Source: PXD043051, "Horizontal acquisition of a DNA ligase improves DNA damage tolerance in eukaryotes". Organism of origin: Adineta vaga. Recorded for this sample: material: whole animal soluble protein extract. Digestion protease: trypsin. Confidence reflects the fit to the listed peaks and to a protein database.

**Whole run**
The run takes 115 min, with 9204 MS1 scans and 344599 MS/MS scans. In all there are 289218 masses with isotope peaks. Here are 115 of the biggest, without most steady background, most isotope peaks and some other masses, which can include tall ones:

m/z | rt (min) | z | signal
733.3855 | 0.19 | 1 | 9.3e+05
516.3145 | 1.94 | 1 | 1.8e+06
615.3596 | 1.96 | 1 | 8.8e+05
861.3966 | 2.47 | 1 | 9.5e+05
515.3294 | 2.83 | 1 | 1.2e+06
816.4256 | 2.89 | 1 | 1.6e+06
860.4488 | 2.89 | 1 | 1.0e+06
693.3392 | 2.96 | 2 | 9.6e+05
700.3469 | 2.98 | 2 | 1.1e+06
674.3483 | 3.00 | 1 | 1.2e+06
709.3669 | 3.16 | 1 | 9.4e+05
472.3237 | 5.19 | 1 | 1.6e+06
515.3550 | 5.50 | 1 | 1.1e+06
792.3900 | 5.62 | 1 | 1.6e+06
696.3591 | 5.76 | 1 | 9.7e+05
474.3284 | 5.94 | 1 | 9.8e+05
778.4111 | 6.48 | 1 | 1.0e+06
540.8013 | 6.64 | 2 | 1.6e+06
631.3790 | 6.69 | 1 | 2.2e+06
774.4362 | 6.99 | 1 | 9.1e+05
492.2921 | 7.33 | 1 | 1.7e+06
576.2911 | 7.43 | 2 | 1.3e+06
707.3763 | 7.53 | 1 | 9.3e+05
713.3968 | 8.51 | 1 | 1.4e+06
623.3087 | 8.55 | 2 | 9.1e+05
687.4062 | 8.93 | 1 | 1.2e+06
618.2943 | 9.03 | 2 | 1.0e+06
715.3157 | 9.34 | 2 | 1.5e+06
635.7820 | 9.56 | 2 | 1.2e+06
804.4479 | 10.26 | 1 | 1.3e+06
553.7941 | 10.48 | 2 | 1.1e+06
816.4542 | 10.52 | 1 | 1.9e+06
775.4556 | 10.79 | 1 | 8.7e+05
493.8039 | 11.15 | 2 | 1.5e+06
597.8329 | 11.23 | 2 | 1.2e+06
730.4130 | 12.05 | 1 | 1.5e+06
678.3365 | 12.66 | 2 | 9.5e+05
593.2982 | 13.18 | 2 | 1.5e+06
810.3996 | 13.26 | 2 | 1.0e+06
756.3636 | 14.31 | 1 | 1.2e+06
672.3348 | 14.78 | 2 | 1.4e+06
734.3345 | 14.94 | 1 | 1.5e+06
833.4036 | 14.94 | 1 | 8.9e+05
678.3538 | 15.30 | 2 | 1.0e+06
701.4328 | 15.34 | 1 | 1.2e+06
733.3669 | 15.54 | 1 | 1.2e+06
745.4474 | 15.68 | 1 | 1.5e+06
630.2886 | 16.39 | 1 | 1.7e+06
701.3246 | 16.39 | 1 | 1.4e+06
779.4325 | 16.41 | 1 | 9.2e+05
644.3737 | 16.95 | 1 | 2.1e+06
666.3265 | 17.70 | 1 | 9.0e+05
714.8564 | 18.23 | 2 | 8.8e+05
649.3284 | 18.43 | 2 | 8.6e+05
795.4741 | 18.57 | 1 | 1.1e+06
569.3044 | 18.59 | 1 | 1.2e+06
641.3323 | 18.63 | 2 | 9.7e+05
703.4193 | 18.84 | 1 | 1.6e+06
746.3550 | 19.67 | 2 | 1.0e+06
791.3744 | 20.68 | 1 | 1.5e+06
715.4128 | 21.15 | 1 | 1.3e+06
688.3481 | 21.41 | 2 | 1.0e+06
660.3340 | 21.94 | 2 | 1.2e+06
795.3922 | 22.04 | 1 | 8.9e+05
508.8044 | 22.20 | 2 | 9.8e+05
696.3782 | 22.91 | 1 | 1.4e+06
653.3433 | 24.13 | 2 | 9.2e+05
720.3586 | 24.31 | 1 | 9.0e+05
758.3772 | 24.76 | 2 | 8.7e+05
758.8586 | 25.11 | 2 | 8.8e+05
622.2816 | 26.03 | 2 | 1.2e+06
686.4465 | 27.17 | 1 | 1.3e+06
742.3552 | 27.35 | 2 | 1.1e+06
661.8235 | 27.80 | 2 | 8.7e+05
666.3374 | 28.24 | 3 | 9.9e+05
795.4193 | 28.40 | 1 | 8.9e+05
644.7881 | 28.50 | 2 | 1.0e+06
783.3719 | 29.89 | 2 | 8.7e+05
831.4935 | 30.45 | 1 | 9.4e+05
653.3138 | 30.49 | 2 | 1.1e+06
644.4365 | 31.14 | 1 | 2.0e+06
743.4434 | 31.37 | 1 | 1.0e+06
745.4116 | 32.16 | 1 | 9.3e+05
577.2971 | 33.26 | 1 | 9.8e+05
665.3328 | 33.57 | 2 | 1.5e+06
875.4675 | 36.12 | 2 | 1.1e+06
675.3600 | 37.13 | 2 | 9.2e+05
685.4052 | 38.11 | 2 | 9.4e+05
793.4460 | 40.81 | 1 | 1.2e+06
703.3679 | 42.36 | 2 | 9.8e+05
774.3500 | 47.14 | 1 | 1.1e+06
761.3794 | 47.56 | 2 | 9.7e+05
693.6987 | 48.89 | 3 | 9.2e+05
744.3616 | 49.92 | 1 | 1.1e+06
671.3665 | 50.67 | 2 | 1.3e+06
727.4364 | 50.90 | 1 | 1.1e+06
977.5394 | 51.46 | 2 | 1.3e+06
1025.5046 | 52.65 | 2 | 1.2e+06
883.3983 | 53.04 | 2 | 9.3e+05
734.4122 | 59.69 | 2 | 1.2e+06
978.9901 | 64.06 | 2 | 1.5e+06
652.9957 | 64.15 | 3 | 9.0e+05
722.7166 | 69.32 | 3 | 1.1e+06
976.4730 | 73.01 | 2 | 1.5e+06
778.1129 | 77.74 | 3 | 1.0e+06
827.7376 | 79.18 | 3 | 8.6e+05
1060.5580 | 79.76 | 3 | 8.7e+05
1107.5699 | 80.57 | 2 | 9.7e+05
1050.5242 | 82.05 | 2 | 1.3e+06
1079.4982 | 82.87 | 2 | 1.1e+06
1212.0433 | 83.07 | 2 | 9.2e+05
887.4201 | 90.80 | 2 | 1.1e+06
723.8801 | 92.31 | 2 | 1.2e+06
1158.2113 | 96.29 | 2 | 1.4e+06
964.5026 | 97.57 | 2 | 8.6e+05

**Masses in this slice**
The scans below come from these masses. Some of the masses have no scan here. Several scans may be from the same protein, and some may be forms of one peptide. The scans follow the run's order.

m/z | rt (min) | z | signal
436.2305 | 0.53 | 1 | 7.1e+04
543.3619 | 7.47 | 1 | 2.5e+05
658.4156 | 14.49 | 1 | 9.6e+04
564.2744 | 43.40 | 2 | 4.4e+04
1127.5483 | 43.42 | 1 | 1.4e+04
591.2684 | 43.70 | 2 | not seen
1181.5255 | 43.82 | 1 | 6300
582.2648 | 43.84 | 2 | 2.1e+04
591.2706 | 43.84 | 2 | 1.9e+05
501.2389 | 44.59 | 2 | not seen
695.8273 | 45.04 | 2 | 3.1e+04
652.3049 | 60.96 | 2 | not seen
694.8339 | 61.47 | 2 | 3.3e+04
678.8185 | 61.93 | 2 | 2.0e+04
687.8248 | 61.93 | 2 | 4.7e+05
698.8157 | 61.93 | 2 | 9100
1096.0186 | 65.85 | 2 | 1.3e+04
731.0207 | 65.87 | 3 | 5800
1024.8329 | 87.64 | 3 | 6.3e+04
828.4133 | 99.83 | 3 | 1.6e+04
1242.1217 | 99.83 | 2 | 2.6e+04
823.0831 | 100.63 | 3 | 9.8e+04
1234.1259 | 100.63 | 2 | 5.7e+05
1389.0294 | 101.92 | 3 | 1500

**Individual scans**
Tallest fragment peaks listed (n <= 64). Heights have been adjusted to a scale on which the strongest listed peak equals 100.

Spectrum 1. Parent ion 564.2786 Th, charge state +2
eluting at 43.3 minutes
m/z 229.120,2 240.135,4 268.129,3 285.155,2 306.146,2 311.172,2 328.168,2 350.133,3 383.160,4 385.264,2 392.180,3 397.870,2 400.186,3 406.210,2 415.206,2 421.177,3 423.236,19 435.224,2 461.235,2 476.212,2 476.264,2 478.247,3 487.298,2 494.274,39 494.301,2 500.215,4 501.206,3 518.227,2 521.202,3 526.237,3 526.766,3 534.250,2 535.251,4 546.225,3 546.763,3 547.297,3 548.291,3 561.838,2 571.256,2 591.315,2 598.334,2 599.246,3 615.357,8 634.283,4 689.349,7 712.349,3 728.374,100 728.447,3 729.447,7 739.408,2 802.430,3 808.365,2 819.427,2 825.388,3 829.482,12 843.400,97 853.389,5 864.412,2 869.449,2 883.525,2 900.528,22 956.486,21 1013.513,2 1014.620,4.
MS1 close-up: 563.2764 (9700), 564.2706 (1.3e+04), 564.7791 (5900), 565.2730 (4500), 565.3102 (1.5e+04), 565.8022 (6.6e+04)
Potential peptides:
1) GNLDYAAFTR (confident)
What each peak is:
| m/z | ion |
|---|---|
| 229.120 | LD internal |
| 268.129 | b3-NH3 |
| 285.155 | b3 |
| 306.146 | YAA internal |
| 350.133 | DYA internal |
| 383.160 | b4-NH3 |
| 392.180 | LDY internal |
| 400.186 | b4 |
| 406.210 | y3-NH3 |
| 423.236 | y3 |
| 476.264 | y4-H2O |
| 494.274 | y4 |
| 526.766 | y9-H2O 2+ |
| 546.225 | b5-NH3 |
| 547.297 | y5-H2O |
| 634.283 | b6 |
| 728.374 | y6 |
| 825.388 | y7-H2O |
| 843.400 | y7 |
| 956.486 | y8 |

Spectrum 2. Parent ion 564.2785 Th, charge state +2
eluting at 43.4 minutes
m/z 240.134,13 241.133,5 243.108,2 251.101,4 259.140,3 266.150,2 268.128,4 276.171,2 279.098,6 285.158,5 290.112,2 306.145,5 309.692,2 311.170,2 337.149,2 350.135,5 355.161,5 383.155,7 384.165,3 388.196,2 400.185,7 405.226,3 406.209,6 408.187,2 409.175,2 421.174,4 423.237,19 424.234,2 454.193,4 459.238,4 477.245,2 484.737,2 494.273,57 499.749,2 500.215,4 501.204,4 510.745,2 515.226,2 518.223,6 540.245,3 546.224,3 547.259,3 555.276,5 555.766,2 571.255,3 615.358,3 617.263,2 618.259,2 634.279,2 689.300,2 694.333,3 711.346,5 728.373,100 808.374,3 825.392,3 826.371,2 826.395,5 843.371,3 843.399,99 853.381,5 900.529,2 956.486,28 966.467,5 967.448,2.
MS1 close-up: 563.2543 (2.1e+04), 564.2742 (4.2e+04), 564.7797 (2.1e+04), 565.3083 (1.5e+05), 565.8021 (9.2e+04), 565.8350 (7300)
The same precursor as scan 1 and at about the same time. Shared peaks include scan 1's b3, b4, b6, y3, y4, y6, y7 and y8.
Potential peptides:
1) GNLDYAAFTR (confident)
What each peak is:
| m/z | ion |
|---|---|
| 251.101 | DY-CO internal |
| 259.140 | y2-NH3 |
| 268.128 | b3-NH3 |
| 276.171 | y2 |
| 279.098 | DY internal |
| 285.158 | b3 |
| 306.145 | YAA internal |
| 350.135 | DYA internal |
| 383.155 | b4-NH3 |
| 400.185 | b4 |
| 405.226 | y3-H2O |
| 406.209 | y3-NH3 |
| 421.174 | DYAA internal |
| 423.237 | y3 |
| 477.245 | y4-NH3 |
| 494.273 | y4 |
| 546.224 | b5-NH3 |
| 555.276 | prec-H2O 2+ |
| 555.766 | prec-NH3 2+ |
| 617.263 | b6-NH3 |
| 634.279 | b6 |
| 711.346 | y6-NH3 |
| 728.373 | y6 |
| 825.392 | y7-H2O |
| 826.371 | y7-NH3 |
| 843.399 | y7 |
| 956.486 | y8 |

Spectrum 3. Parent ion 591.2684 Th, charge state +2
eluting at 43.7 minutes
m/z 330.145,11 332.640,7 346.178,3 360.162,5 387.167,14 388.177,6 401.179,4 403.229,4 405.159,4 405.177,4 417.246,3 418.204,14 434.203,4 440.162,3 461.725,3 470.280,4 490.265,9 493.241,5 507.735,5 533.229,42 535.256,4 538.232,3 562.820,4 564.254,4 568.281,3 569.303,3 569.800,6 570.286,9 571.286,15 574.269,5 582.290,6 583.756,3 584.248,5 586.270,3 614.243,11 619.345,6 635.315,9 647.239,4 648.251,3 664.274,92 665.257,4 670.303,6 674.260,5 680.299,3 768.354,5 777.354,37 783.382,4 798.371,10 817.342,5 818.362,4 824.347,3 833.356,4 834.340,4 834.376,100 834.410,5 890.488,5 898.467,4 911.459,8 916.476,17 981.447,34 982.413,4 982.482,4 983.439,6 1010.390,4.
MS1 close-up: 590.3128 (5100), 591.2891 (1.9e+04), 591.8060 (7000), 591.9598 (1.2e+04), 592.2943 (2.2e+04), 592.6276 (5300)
Potential peptides:
1) EAFGLMDQDR (confident)
What each peak is:
| m/z | ion |
|---|---|
| 330.145 | b3-H2O |
| 332.640 | y5 2+ |
| 387.167 | b4-H2O |
| 401.179 | y3-NH3 |
| 405.177 | b4 |
| 418.204 | y3 |
| 533.229 | y4 |
| 647.239 | y5-NH3 |
| 664.274 | y5 |
| 777.354 | y6 |
| 817.342 | y7-NH3 |
| 834.376 | y7 |
| 981.447 | y8 |

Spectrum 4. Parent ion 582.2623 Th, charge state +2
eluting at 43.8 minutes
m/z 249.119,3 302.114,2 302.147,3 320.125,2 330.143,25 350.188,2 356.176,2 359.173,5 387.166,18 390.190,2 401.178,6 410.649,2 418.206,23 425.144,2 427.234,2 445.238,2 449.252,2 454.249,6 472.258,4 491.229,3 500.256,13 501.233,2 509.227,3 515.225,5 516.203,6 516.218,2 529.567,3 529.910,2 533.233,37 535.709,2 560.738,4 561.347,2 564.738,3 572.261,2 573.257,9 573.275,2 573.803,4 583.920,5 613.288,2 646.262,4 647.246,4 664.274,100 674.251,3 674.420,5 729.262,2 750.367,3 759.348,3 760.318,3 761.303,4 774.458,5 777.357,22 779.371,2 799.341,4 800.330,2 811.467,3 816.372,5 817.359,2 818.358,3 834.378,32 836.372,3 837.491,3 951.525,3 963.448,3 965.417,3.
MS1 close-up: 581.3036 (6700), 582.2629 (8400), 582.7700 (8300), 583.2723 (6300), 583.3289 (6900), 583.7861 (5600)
Against scan 3, the neutral mass is about 18.01 Da lighter. The peaks in common include scan 3's y3, y4, y5, y6 and y7. Moved by the same mass: scan 3's b4 to 387.166.
Potential peptides:
1) (pyro)-EAFGLMDQDR (likely)
What each peak is:
| m/z | ion |
|---|---|
| 302.147 | a3 |
| 330.143 | b3 |
| 359.173 | a4 |
| 387.166 | b4 |
| 401.178 | y3-NH3 |
| 418.206 | y3 |
| 472.258 | a5 |
| 491.229 | y8 2+ |
| 500.256 | b5 |
| 515.225 | y4-H2O |
| 516.203 | y4-NH3 |
| 533.233 | y4 |
| 573.257 | prec-H2O 2+ |
| 613.288 | b6-H2O |
| 646.262 | y5-H2O |
| 647.246 | y5-NH3 |
| 664.274 | y5 |
| 759.348 | y6-H2O |
| 777.357 | y6 |
| 816.372 | y7-H2O |
| 817.359 | y7-NH3 |
| 834.378 | y7 |
| 963.448 | y8-H2O |

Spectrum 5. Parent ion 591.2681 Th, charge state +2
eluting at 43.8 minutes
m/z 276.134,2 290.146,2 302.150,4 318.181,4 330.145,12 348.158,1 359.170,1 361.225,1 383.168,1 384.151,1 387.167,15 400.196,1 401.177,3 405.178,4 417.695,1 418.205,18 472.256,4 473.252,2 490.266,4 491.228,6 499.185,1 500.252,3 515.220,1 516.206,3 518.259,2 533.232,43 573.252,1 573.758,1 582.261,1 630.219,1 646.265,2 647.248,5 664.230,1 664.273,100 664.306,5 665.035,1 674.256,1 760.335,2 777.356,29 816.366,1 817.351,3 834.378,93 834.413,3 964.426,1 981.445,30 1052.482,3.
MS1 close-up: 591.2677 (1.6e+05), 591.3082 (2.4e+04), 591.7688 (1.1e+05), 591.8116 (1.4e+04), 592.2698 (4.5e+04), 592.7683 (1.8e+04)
The same precursor as scan 3 and at about the same time. Recurring here: that scan's b4, y3, y4, y5, y6, y7 and y8.
Potential peptides:
1) EAFGLMDQDR (confident)
What each peak is:
| m/z | ion |
|---|---|
| 276.134 | AFG internal |
| 290.146 | y2 |
| 318.181 | FGL internal |
| 330.145 | b3-H2O |
| 348.158 | b3 |
| 387.167 | b4-H2O |
| 400.196 | y3-H2O |
| 401.177 | y3-NH3 |
| 405.178 | b4 |
| 417.695 | y7 2+ |
| 418.205 | y3 |
| 490.266 | a5 |
| 491.228 | y8 2+ |
| 500.252 | b5-H2O |
| 515.220 | y4-H2O |
| 516.206 | y4-NH3 |
| 518.259 | b5 |
| 533.232 | y4 |
| 582.261 | prec-H2O 2+ |
| 646.265 | y5-H2O |
| 647.248 | y5-NH3 |
| 664.273 | y5 |
| 760.335 | y6-NH3 |
| 777.356 | y6 |
| 816.366 | y7-H2O |
| 817.351 | y7-NH3 |
| 834.378 | y7 |
| 964.426 | y8-NH3 |
| 981.445 | y8 |
| 1052.482 | y9 |

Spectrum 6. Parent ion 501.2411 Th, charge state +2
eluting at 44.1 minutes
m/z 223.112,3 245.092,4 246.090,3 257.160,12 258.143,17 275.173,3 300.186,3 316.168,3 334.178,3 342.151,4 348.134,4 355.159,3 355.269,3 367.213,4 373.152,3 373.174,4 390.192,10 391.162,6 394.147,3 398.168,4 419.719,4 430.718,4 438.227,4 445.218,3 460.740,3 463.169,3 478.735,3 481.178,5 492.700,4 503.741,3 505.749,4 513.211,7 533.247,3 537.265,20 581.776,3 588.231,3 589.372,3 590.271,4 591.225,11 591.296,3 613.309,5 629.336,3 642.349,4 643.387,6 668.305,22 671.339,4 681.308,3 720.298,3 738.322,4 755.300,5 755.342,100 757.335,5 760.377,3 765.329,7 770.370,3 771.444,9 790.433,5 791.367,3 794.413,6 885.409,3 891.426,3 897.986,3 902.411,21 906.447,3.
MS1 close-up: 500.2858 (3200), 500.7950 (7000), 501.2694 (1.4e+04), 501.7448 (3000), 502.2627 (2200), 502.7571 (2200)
Potential peptides:
1) VFSMFDQK (confident)
What each peak is:
| m/z | ion |
|---|---|
| 257.160 | y2-H2O |
| 258.143 | y2-NH3 |
| 275.173 | y2 |
| 316.168 | b3-H2O |
| 334.178 | b3 |
| 373.174 | y3-NH3 |
| 390.192 | y3 |
| 391.162 | FDQ internal |
| 394.147 | MFD internal |
| 481.178 | SMFD internal |
| 537.265 | y4 |
| 668.305 | y5 |
| 738.322 | y6-NH3 |
| 755.342 | y6 |
| 902.411 | y7 |

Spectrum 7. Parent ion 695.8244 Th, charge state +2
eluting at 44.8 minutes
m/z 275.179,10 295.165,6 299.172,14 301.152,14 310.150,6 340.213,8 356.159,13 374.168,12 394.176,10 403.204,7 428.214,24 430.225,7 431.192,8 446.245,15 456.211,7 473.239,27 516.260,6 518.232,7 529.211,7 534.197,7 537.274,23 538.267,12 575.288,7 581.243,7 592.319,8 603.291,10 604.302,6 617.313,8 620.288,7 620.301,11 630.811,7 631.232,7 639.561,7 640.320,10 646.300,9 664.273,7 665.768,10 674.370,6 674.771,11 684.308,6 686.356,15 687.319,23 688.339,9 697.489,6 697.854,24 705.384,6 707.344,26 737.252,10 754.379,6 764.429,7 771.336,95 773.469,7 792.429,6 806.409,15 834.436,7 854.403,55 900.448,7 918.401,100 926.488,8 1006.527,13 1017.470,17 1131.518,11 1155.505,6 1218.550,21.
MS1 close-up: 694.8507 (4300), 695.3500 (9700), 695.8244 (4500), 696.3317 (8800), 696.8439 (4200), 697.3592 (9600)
Potential peptides:
1) ATSNVFSM(ox)FDQK (confident)
What each peak is:
| m/z | ion |
|---|---|
| 301.152 | SNV internal |
| 356.159 | b4-H2O |
| 374.168 | b4 |
| 456.211 | b5-NH3 |
| 473.239 | b5 |
| 529.211 | FSM(ox)F internal |
| 537.274 | y4 |
| 620.301 | b6 |
| 684.308 | y5 |
| 687.319 | prec-NH3 2+ |
| 707.344 | b7 |
| 771.336 | y6 |
| 854.403 | y7-CH4SO |
| 918.401 | y7 |
| 1017.470 | y8 |
| 1131.518 | y9 |
| 1218.550 | y10 |

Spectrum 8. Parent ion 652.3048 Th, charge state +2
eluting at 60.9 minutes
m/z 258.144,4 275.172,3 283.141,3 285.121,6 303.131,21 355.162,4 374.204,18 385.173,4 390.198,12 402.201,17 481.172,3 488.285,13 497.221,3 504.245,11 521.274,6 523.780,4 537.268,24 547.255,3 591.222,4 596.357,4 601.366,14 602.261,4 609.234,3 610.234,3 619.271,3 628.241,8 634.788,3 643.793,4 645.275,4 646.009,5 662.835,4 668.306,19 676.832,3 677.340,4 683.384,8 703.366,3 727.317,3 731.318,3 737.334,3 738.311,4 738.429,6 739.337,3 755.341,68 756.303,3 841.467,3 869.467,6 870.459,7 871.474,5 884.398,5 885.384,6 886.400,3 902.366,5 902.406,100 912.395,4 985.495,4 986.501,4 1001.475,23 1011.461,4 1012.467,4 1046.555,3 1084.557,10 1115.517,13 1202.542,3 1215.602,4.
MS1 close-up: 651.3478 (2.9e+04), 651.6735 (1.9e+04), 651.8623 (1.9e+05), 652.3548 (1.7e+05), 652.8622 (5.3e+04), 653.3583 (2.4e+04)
Against scan 6, the neutral mass is about 302.13 Da heavier. Shared peaks include scan 6's y2, y3, y4, y5, y6 and y7.
Potential peptides:
1) TSNVFSMFDQK (confident)
What each peak is:
| m/z | ion |
|---|---|
| 258.144 | y2-NH3 |
| 275.172 | y2 |
| 285.121 | b3-H2O |
| 303.131 | b3 |
| 374.204 | a4 |
| 385.173 | b4-NH3 |
| 390.198 | y3 |
| 402.201 | b4 |
| 481.172 | SMFD internal |
| 537.268 | y4 |
| 619.271 | b6-NH3 |
| 643.793 | prec-NH3 2+ |
| 668.306 | y5 |
| 737.334 | y6-H2O |
| 738.311 | y6-NH3 |
| 755.341 | y6 |
| 884.398 | y7-H2O |
| 885.384 | y7-NH3 |
| 902.406 | y7 |
| 1001.475 | y8 |
| 1115.517 | y9 |
| 1202.542 | y10 |

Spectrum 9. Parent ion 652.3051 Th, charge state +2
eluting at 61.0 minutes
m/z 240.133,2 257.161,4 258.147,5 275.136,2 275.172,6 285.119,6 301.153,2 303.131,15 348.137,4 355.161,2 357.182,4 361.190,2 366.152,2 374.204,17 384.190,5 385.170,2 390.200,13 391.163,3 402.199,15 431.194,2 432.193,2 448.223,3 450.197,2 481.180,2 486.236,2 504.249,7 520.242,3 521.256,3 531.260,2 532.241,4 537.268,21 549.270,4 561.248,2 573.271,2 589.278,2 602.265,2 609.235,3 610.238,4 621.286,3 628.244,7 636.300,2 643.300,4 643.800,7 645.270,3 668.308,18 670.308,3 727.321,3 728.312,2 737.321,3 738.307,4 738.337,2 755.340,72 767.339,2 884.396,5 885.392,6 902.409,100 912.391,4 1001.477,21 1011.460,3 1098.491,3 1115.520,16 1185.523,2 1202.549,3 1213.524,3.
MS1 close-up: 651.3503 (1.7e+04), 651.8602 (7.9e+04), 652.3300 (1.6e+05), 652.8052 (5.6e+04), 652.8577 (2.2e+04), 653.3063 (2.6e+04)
Same precursor as scan 8 and at about the same time. The peaks in common include scan 8's y3, y4, y5, y6, y7, y8, y9 and y10.
Potential peptides:
1) TSNVFSMFDQK (confident)
What each peak is:
| m/z | ion |
|---|---|
| 257.161 | y2-H2O |
| 258.147 | y2-NH3 |
| 275.136 | a3 |
| 275.172 | y2 |
| 285.119 | b3-H2O |
| 301.153 | SNV internal |
| 303.131 | b3 |
| 348.137 | FSM-H2O internal |
| 361.190 | NVF internal |
| 366.152 | FSM internal |
| 374.204 | a4 |
| 384.190 | b4-H2O |
| 385.170 | b4-NH3 |
| 390.200 | y3 |
| 391.163 | FDQ internal |
| 402.199 | b4 |
| 448.223 | SNVF internal |
| 520.242 | y4-NH3 |
| 531.260 | b5-H2O |
| 532.241 | b5-NH3 |
| 537.268 | y4 |
| 549.270 | b5 |
| 636.300 | b6 |
| 643.300 | prec-H2O 2+ |
| 668.308 | y5 |
| 738.307 | y6-NH3 |
| 755.340 | y6 |
| 767.339 | b7 |
| 884.396 | y7-H2O |
| 902.409 | y7 |
| 1001.477 | y8 |
| 1098.491 | y9-NH3 |
| 1115.520 | y9 |
| 1185.523 | y10-NH3 |
| 1202.549 | y10 |

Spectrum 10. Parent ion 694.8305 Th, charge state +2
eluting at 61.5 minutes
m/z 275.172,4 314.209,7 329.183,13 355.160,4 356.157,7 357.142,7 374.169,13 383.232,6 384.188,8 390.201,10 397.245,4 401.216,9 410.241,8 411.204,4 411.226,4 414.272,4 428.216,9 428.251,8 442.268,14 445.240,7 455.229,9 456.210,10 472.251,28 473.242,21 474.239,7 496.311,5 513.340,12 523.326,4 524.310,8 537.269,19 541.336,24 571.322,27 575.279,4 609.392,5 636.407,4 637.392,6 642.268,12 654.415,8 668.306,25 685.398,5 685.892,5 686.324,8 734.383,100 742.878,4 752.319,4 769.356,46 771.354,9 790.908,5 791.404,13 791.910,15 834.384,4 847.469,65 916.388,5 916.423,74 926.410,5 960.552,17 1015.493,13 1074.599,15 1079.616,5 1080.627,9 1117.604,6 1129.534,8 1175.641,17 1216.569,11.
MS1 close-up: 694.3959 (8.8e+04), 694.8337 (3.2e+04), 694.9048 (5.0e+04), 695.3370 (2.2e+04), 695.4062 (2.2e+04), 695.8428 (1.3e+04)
Potential peptides: unidentified

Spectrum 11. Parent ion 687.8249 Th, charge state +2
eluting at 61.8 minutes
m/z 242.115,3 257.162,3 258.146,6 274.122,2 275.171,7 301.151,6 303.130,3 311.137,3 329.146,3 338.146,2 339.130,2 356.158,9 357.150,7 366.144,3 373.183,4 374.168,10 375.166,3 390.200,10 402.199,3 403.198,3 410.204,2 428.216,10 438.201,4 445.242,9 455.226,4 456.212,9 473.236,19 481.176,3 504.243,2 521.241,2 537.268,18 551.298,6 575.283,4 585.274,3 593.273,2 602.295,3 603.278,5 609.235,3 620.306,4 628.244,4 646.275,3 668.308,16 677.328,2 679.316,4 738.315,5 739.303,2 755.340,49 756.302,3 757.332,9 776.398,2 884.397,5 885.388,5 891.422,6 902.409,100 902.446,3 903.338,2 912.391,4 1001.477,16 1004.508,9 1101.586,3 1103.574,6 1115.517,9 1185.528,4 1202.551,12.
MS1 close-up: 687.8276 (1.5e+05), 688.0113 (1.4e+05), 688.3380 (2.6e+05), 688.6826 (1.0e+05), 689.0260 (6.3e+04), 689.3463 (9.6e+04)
Compared with scan 7, this peptide measures about 16.00 Da lighter. The peaks in common include scan 7's b4, b5, b6 and y4. Shifted by that mass: scan 7's y5 to 668.308, y6 to 755.340, y7 to 902.409, y8 to 1001.477, y9 to 1115.517.
Potential peptides:
1) ATSNVFSMFDQK (confident)
What each peak is:
| m/z | ion |
|---|---|
| 242.115 | b3-H2O |
| 257.162 | y2-H2O |
| 258.146 | y2-NH3 |
| 275.171 | y2 |
| 301.151 | SNV internal |
| 303.130 | TSN internal |
| 356.158 | b4-H2O |
| 374.168 | b4 |
| 390.200 | y3 |
| 402.199 | TSNV internal |
| 445.242 | a5 |
| 455.226 | b5-H2O |
| 456.212 | b5-NH3 |
| 473.236 | b5 |
| 481.176 | SMFD internal |
| 537.268 | y4 |
| 602.295 | b6-H2O |
| 603.278 | b6-NH3 |
| 620.306 | b6 |
| 668.308 | y5 |
| 679.316 | prec-NH3 2+ |
| 738.315 | y6-NH3 |
| 755.340 | y6 |
| 884.397 | y7-H2O |
| 885.388 | y7-NH3 |
| 902.409 | y7 |
| 1001.477 | y8 |
| 1115.517 | y9 |
| 1185.528 | y10-NH3 |
| 1202.551 | y10 |

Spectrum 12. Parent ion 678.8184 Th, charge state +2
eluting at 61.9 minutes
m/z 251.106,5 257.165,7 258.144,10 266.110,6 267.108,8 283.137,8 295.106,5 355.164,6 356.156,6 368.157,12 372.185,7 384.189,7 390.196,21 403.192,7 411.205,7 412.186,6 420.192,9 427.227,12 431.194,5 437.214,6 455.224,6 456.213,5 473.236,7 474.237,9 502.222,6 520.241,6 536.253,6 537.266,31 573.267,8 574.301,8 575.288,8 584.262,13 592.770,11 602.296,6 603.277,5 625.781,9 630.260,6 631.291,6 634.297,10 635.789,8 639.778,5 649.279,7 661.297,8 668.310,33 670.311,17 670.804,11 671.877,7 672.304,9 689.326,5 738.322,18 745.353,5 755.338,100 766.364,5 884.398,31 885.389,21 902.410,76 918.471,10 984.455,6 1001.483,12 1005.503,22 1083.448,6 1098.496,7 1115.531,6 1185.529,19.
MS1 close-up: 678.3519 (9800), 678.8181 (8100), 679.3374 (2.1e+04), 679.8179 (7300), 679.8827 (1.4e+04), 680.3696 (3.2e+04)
Relative to scan 11, the neutral mass is about 18.01 Da lighter. Recurring here: scan 11's y3, y4, y5, y6, y7, y8 and y9. Shifted by that mass: scan 11's b4 to 356.156, b5 to 455.224, b6 to 602.296.
Potential peptides:
1) AT(-h2o)SNVFSMFDQK (likely)
2) ATS(-h2o)NVFSMFDQK (unlikely)
What each peak is, assuming the first:
| m/z | ion |
|---|---|
| 258.144 | y2-NH3 |
| 356.156 | b4 |
| 372.185 | y3-H2O |
| 384.189 | T(-h2o)SNV internal |
| 390.196 | y3 |
| 437.214 | b5-H2O |
| 455.224 | b5 |
| 520.241 | y4-NH3 |
| 537.266 | y4 |
| 574.301 | a6 |
| 592.770 | y10-H2O 2+ |
| 602.296 | b6 |
| 634.297 | y11-H2O 2+ |
| 668.310 | y5 |
| 670.311 | prec-NH3 2+ |
| 672.304 | b7-NH3 |
| 689.326 | b7 |
| 738.322 | y6-NH3 |
| 755.338 | y6 |
| 884.398 | y7-H2O |
| 885.389 | y7-NH3 |
| 902.410 | y7 |
| 984.455 | y8-NH3 |
| 1001.483 | y8 |
| 1098.496 | y9-NH3 |
| 1115.531 | y9 |
| 1185.529 | y10-NH3 |

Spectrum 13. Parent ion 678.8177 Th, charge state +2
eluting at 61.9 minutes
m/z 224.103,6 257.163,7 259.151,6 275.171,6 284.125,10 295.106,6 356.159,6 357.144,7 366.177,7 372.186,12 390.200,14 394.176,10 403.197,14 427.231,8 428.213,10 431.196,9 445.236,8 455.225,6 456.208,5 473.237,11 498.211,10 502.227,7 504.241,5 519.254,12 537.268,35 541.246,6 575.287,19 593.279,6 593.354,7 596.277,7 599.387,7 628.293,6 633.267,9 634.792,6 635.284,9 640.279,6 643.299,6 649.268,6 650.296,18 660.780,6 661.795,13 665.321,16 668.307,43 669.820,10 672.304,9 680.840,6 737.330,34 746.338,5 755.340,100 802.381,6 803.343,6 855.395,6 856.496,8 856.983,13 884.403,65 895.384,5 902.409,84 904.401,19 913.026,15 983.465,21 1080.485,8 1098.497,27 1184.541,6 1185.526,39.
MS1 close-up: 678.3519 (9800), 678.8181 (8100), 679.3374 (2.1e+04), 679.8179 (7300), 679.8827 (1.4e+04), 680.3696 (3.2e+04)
Relative to scan 11, this peptide measures about 18.01 Da lighter. Shared peaks include that scan's b5, y2, y3, y4 and y5. Moved by the same mass: scan 11's y6 to 737.330, y7 to 884.403, y8 to 983.465, y10 to 1184.541.
Potential peptides:
1) ATSNVFS(-h2o)MFDQK (likely)
What each peak is:
| m/z | ion |
|---|---|
| 257.163 | y2-H2O |
| 275.171 | y2 |
| 356.159 | b4-H2O |
| 357.144 | b4-NH3 |
| 372.186 | y3-H2O |
| 390.200 | y3 |
| 455.225 | b5-H2O |
| 456.208 | b5-NH3 |
| 473.237 | b5 |
| 519.254 | y4-H2O |
| 537.268 | y4 |
| 634.792 | y11-NH3 2+ |
| 643.299 | y11 2+ |
| 650.296 | y5-H2O |
| 668.307 | y5 |
| 669.820 | prec-H2O 2+ |
| 672.304 | b7-NH3 |
| 737.330 | y6 |
| 803.343 | b8-NH3 |
| 884.403 | y7 |
| 983.465 | y8 |
| 1080.485 | y9-NH3 |
| 1184.541 | y10 |

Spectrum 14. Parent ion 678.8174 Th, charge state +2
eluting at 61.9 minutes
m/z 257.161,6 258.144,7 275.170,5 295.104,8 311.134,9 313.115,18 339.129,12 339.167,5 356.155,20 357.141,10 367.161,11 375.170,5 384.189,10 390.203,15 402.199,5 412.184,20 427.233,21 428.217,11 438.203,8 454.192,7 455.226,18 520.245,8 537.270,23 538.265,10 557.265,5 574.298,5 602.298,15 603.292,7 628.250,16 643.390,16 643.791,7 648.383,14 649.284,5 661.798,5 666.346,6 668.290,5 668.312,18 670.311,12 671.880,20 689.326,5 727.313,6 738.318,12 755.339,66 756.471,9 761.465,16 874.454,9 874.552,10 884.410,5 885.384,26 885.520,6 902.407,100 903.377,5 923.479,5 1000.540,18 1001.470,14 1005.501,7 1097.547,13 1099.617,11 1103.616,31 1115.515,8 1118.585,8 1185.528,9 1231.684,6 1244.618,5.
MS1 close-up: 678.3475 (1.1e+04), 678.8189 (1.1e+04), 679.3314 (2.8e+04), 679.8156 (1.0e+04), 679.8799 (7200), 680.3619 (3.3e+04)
Against scan 11, this peptide measures about 18.01 Da lighter. Recurring here: scan 11's y2, y3, y4, y5, y6, y7, y8 and y9. Shifted by that mass: that scan's b4 to 356.155, b5 to 455.226, b6 to 602.298.
Potential peptides:
1) AT(-h2o)SNVFSMFDQK (likely)
2) ATS(-h2o)NVFSMFDQK (unlikely)
What each peak is, assuming the first:
| m/z | ion |
|---|---|
| 257.161 | y2-H2O |
| 258.144 | y2-NH3 |
| 275.170 | y2 |
| 339.129 | b4-NH3 |
| 356.155 | b4 |
| 384.189 | T(-h2o)SNV internal |
| 390.203 | y3 |
| 427.233 | a5 |
| 438.203 | b5-NH3 |
| 455.226 | b5 |
| 520.245 | y4-NH3 |
| 537.270 | y4 |
| 574.298 | a6 |
| 602.298 | b6 |
| 668.312 | y5 |
| 670.311 | prec-NH3 2+ |
| 689.326 | b7 |
| 738.318 | y6-NH3 |
| 755.339 | y6 |
| 884.410 | y7-H2O |
| 885.384 | y7-NH3 |
| 902.407 | y7 |
| 1001.470 | y8 |
| 1115.515 | y9 |
| 1185.528 | y10-NH3 |

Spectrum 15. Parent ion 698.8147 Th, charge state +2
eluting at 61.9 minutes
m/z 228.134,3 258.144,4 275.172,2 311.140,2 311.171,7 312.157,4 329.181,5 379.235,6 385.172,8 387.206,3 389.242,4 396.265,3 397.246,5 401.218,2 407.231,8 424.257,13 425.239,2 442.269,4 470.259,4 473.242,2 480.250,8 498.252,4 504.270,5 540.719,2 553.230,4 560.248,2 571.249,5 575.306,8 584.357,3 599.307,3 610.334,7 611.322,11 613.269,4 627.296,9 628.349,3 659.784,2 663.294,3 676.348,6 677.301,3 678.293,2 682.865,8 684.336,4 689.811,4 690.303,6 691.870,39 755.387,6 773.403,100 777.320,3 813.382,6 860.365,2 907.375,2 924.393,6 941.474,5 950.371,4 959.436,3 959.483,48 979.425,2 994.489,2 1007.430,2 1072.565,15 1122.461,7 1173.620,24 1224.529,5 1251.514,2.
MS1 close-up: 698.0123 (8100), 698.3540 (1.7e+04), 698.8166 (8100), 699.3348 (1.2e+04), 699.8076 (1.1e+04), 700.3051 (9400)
Potential peptides: none found

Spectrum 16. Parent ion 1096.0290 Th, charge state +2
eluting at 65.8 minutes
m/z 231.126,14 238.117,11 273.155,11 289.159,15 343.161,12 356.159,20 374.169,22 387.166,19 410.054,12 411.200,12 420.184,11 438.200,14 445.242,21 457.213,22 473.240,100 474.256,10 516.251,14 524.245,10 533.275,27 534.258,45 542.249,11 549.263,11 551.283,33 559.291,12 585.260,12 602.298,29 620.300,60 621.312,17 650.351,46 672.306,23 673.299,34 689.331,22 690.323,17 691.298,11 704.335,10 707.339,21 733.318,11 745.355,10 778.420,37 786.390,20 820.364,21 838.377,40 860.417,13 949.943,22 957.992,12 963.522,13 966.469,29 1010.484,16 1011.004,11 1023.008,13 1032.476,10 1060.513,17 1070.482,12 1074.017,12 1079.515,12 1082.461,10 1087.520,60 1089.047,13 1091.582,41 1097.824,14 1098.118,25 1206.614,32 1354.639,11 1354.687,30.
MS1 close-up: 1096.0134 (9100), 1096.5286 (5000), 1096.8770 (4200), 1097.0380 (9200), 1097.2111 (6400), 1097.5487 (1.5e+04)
Compared with scan 11, the neutral mass is about 816.41 Da heavier. Recurring here: that scan's b4, b5 and b6. Shifted by that mass: that scan's y2 to 1091.582 (y8 here), y3 to 1206.614 (y9 here).
Potential peptides:
1) ATSNVFSMFDQK(cam)QVQEFK (probable)
What each peak is:
| m/z | ion |
|---|---|
| 356.159 | b4-H2O |
| 374.169 | b4 |
| 445.242 | a5 |
| 473.240 | b5 |
| 533.275 | y4-H2O |
| 534.258 | y4-NH3 |
| 551.283 | y4 |
| 602.298 | b6-H2O |
| 620.300 | b6 |
| 650.351 | y5 |
| 689.331 | b7-H2O |
| 690.323 | b7-NH3 |
| 707.339 | b7 |
| 778.420 | y6 |
| 786.390 | y12 2+ |
| 820.364 | b8-H2O |
| 838.377 | b8 |
| 963.522 | y7 |
| 966.469 | y15 2+ |
| 1060.513 | y17 2+ |
| 1082.461 | b10-H2O |
| 1087.520 | prec-NH3 2+ |
| 1091.582 | y8 |
| 1206.614 | y9 |

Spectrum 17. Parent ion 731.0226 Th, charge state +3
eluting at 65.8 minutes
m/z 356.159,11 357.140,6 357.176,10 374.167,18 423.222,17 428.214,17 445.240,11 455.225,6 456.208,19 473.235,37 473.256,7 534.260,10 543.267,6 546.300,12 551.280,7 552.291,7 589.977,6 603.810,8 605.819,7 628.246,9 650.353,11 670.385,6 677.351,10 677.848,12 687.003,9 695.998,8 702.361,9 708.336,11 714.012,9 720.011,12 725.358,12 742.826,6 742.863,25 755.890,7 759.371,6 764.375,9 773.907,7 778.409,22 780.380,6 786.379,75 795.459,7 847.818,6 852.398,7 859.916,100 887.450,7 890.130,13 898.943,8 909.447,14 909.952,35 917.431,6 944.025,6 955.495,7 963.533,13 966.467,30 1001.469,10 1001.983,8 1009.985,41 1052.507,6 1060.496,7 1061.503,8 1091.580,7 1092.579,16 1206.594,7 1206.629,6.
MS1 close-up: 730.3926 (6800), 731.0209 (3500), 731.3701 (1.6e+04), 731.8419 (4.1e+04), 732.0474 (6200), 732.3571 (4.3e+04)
The same neutral mass as scan 16, in a different charge state and at about the same time. The peaks in common include that scan's y5, y6, y7, y8, y9, y12 2+, y15 2+ and y17 2+.
Potential peptides:
1) ATSNVFSMFDQK(cam)QVQEFK (probable)
What each peak is:
| m/z | ion |
|---|---|
| 356.159 | b4-H2O |
| 357.140 | b4-NH3 |
| 357.176 | VQE internal |
| 374.167 | b4 |
| 423.222 | y3 |
| 445.240 | a5 |
| 455.225 | b5-H2O |
| 456.208 | b5-NH3 |
| 473.235 | b5 |
| 473.256 | y7-H2O 2+ |
| 534.260 | y4-NH3 |
| 546.300 | y8 2+ |
| 551.280 | y4 |
| 603.810 | y9 2+ |
| 650.353 | y5 |
| 677.351 | y10 2+ |
| 677.848 | y10 2+ 13C |
| 742.863 | y11 2+ |
| 778.409 | y6 |
| 786.379 | y12 2+ |
| 859.916 | y13 2+ |
| 909.447 | y14 2+ |
| 963.533 | y7 |
| 966.467 | y15 2+ |
| 1001.469 | y16-NH3 2+ |
| 1009.985 | y16 2+ |
| 1060.496 | y17 2+ |
| 1091.580 | y8 |
| 1206.594 | y9 |

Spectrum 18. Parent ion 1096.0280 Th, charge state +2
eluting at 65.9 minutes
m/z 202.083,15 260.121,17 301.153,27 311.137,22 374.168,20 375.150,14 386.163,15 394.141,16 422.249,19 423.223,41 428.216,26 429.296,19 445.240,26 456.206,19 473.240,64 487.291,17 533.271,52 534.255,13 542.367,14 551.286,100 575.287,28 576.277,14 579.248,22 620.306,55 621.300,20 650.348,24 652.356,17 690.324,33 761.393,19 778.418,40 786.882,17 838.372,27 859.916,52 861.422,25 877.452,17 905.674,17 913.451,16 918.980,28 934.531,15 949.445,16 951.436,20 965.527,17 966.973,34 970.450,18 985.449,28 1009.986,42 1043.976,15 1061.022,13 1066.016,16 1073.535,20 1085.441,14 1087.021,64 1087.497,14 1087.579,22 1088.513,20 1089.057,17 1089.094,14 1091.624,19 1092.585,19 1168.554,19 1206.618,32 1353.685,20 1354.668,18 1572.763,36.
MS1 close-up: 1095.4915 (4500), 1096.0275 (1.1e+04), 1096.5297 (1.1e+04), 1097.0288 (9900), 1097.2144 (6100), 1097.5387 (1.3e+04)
The same precursor as scan 16 and at about the same time. The peaks in common include that scan's b4, b5, b6, b8, y4, y5, y6 and y9.
Potential peptides:
1) ATSNVFSMFDQK(cam)QVQEFK (likely)
What each peak is:
| m/z | ion |
|---|---|
| 202.083 | SN internal |
| 260.121 | b3 |
| 301.153 | SNV internal |
| 374.168 | b4 |
| 423.223 | y3 |
| 445.240 | a5 |
| 456.206 | b5-NH3 |
| 473.240 | b5 |
| 533.271 | y4-H2O |
| 534.255 | y4-NH3 |
| 551.286 | y4 |
| 576.277 | FDQK(cam) internal |
| 620.306 | b6 |
| 650.348 | y5 |
| 761.393 | y6-NH3 |
| 778.418 | y6 |
| 838.372 | b8 |
| 859.916 | y13 2+ |
| 949.445 | b16 2+ |
| 985.449 | b9 |
| 1009.986 | y16 2+ |
| 1087.021 | prec-H2O 2+ |
| 1206.618 | y9 |
| 1353.685 | y10 |

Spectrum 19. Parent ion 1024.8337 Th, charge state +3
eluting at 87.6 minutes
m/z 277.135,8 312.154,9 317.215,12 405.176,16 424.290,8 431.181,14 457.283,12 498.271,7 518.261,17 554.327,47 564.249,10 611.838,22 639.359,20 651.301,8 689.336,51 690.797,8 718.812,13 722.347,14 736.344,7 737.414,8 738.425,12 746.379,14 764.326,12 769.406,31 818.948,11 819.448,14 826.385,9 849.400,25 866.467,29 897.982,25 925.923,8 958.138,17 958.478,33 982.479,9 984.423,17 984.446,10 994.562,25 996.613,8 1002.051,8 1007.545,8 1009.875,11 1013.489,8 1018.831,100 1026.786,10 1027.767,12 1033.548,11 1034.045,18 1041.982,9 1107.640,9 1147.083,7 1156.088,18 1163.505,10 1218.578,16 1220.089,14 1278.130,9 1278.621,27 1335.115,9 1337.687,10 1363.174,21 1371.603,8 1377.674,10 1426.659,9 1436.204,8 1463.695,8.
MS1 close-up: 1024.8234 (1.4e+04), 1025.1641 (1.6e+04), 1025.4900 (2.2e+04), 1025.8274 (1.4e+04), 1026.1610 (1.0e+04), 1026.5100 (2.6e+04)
Potential peptides:
1) EAFGLMDQDRDGTISLDDLKEVFASLGK isolated at M+2 (unlikely)
2) EAFGLMDQ(deam)DRDGTISLDDLKEVFASLGK isolated at M+1 (unlikely)
What each peak is, assuming the first:
| m/z | ion |
|---|---|
| 317.215 | y3 |
| 405.176 | b4 |
| 457.283 | y5-H2O |
| 518.261 | b5 |
| 718.812 | b13 2+ |
| 764.326 | b7 |
| 1163.505 | b10 |
| 1377.674 | b25 2+ |

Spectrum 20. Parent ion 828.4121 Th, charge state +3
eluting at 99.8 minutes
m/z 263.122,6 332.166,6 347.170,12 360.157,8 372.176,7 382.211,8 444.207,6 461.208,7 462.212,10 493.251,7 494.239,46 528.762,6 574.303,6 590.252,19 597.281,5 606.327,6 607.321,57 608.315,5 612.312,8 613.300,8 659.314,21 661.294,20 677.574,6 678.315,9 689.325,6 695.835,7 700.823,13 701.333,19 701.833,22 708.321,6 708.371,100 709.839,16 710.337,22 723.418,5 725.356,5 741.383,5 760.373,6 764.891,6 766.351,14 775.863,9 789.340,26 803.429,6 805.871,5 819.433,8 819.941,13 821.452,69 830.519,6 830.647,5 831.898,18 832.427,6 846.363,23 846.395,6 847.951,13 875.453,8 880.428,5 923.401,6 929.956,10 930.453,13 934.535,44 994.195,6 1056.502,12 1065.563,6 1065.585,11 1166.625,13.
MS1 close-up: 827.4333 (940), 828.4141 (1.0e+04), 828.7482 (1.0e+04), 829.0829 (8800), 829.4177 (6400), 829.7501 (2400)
Potential peptides:
1) AM(ox)LEEAQGPINFTMLLTLFGDR (confident)
What each peak is:
| m/z | ion |
|---|---|
| 332.166 | b3 |
| 347.170 | y3 |
| 372.176 | LEE internal |
| 382.211 | GPIN internal |
| 461.208 | b4 |
| 493.251 | FTML internal |
| 494.239 | y4 |
| 590.252 | b5 |
| 607.321 | y5 |
| 661.294 | b6 |
| 708.371 | y6 |
| 789.340 | b7 |
| 803.429 | y7-H2O |
| 819.433 | y14 2+ |
| 819.941 | y14 2+ 13C |
| 821.452 | y7 |
| 846.363 | b8 |
| 847.951 | y15 2+ |
| 934.535 | y8 |
| 1056.502 | b10 |
| 1065.585 | y9 |
| 1166.625 | y10 |

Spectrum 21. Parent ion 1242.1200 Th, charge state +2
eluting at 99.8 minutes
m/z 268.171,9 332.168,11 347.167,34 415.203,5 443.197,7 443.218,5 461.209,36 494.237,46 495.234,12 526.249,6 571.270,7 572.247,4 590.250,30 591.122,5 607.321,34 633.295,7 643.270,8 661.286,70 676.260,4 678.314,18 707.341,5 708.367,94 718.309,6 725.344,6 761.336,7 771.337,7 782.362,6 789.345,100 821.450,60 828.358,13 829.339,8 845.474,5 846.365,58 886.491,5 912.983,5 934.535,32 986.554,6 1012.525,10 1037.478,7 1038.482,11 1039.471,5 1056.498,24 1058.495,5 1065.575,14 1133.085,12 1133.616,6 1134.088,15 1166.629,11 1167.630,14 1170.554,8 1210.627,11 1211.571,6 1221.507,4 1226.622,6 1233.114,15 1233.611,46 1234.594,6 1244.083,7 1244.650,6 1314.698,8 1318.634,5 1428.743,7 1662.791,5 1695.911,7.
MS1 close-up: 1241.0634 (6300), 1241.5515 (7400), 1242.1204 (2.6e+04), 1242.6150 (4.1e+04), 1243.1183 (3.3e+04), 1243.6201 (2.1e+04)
Same neutral mass as scan 20, in a different charge state and at about the same time. Shared peaks include scan 20's y3, y4, y5, y6, y7, y8, y9 and y10.
Potential peptides:
1) AM(ox)LEEAQGPINFTMLLTLFGDR (confident)
What each peak is:
| m/z | ion |
|---|---|
| 332.168 | b3 |
| 347.167 | y3 |
| 443.197 | b4-H2O |
| 461.209 | b4 |
| 494.237 | y4 |
| 526.249 | b5-CH4SO |
| 590.250 | b5 |
| 607.321 | y5 |
| 633.295 | a6 |
| 643.270 | b6-H2O |
| 661.286 | b6 |
| 708.367 | y6 |
| 725.344 | b7-CH4SO |
| 771.337 | b7-H2O |
| 789.345 | b7 |
| 821.450 | y7 |
| 828.358 | b8-H2O |
| 829.339 | b8-NH3 |
| 846.365 | b8 |
| 934.535 | y8 |
| 1038.482 | b10-H2O |
| 1039.471 | b10-NH3 |
| 1056.498 | b10 |
| 1065.575 | y9 |
| 1133.085 | y20 2+ |
| 1166.629 | y10 |
| 1167.630 | y10 13C |
| 1170.554 | b11 |
| 1233.114 | prec-H2O 2+ |
| 1233.611 | prec-NH3 2+ |
| 1662.791 | b15 |

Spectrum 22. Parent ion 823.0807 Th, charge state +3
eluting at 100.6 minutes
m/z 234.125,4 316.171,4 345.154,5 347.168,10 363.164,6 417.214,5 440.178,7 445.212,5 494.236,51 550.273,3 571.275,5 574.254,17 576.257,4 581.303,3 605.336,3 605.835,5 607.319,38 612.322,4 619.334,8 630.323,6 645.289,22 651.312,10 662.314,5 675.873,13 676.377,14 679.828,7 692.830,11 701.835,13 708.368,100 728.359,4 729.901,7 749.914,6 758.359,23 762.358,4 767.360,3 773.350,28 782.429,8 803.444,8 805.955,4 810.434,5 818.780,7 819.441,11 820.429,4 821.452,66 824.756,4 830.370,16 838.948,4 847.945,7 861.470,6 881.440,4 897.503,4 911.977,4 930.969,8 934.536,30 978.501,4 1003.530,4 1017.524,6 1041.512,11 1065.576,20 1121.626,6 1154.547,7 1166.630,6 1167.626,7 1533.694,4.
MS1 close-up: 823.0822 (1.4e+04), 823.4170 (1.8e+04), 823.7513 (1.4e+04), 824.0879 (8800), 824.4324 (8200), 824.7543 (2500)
Relative to scan 20, the neutral mass is about 15.99 Da lighter. The peaks in common include that scan's y5, y6, y7, y8, y9, y10, y14 2+ and y15 2+. Shifted by that mass: scan 20's b3 to 316.171, b4 to 445.212, b5 to 574.254, b6 to 645.289, b7 to 773.350.
Potential peptides:
1) AMLEEAQGPINFTMLLTLFGDR (confident)
What each peak is:
| m/z | ion |
|---|---|
| 316.171 | b3 |
| 345.154 | NFT-H2O internal |
| 347.168 | y3 |
| 363.164 | NFT internal |
| 417.214 | a4 |
| 445.212 | b4 |
| 494.236 | y4 |
| 574.254 | b5 |
| 607.319 | y5 |
| 645.289 | b6 |
| 708.368 | y6 |
| 773.350 | b7 |
| 803.444 | y7-H2O |
| 810.434 | y14-H2O 2+ |
| 819.441 | y14 2+ |
| 821.452 | y7 |
| 830.370 | b8 |
| 838.948 | y15-H2O 2+ |
| 847.945 | y15 2+ |
| 911.977 | y16 2+ |
| 934.536 | y8 |
| 1065.576 | y9 |
| 1154.547 | b11 |
| 1166.630 | y10 |
| 1167.626 | y10 13C |
| 1533.694 | b14 |

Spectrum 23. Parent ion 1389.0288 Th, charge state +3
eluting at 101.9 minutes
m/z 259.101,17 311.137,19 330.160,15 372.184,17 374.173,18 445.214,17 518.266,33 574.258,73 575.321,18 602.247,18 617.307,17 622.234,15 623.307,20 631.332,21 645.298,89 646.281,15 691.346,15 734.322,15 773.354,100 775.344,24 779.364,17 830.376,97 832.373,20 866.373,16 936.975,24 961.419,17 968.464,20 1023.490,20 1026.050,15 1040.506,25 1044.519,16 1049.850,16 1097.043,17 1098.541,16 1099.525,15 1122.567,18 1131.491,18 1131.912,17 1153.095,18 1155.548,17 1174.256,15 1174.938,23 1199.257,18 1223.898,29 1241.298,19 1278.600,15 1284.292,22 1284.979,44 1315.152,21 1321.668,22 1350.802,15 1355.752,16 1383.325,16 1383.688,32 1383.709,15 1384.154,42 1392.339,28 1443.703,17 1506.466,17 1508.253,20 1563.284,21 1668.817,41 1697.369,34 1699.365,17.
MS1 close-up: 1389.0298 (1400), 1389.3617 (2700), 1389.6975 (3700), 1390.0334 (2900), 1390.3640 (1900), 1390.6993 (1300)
Potential peptides: unknown

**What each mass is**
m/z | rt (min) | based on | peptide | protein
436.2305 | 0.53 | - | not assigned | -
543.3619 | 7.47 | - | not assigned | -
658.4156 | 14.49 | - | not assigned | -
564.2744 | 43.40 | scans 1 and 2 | GNLDYAAFTR | a variant or close relative of EF-hand domain-containing protein (A0A814N1D9)
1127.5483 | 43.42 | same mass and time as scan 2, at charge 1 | GNLDYAAFTR | a variant or close relative of EF-hand domain-containing protein (A0A814N1D9)
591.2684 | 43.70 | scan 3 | EAFGLMDQDR | EF-hand domain-containing protein (A0A814N1D9)
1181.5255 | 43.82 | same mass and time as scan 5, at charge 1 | EAFGLMDQDR | EF-hand domain-containing protein (A0A814N1D9)
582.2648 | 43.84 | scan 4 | (pyro)-EAFGLMDQDR (uncertain) | EF-hand domain-containing protein (A0A814N1D9), if the peptide is right
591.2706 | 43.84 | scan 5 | EAFGLMDQDR | EF-hand domain-containing protein (A0A814N1D9)
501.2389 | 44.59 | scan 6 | VFSMFDQK | EF-hand domain-containing protein (A0A814N1D9)
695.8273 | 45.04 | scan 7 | ATSNVFSM(ox)FDQK | EF-hand domain-containing protein (A0A814N1D9)
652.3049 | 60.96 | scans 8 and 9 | TSNVFSMFDQK | EF-hand domain-containing protein (A0A814N1D9)
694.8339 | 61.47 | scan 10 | not assigned | -
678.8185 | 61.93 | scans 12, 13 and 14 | AT(-h2o)SNVFSMFDQK (site uncertain) | EF-hand domain-containing protein (A0A814N1D9)
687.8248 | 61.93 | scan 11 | ATSNVFSMFDQK | EF-hand domain-containing protein (A0A814N1D9)
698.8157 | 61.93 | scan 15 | not assigned | -
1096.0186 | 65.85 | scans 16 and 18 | ATSNVFSMFDQK(cam)QVQEFK | EF-hand domain-containing protein (A0A814N1D9)
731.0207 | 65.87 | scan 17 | ATSNVFSMFDQK(cam)QVQEFK | EF-hand domain-containing protein (A0A814N1D9)
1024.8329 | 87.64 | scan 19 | EAFGLMDQDRDGTISLDDLKEVFASLGK isolated at M+2 (only a guess) | EF-hand domain-containing protein (A0A814N1D9), if the peptide is right
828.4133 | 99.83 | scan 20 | AM(ox)LEEAQGPINFTMLLTLFGDR | EF-hand domain-containing protein (A0A814N1D9)
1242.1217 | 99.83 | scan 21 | AM(ox)LEEAQGPINFTMLLTLFGDR | EF-hand domain-containing protein (A0A814N1D9)
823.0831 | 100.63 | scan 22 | AMLEEAQGPINFTMLLTLFGDR | EF-hand domain-containing protein (A0A814N1D9)
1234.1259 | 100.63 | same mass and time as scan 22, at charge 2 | AMLEEAQGPINFTMLLTLFGDR | EF-hand domain-containing protein (A0A814N1D9)
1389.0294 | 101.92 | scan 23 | not assigned | -

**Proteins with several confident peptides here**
- Scans 1, 2, 3, 5, 6, 7, 8, 9, 11, 12, 14, 16, 17, 20, 21 and 22: 7 peptides of EF-hand domain-containing protein (BJG266_LOCUS18915, A0A814N1D9, Adineta steineri) or of its close relatives. Scans 4, 13, 18 and 19 may belong here too.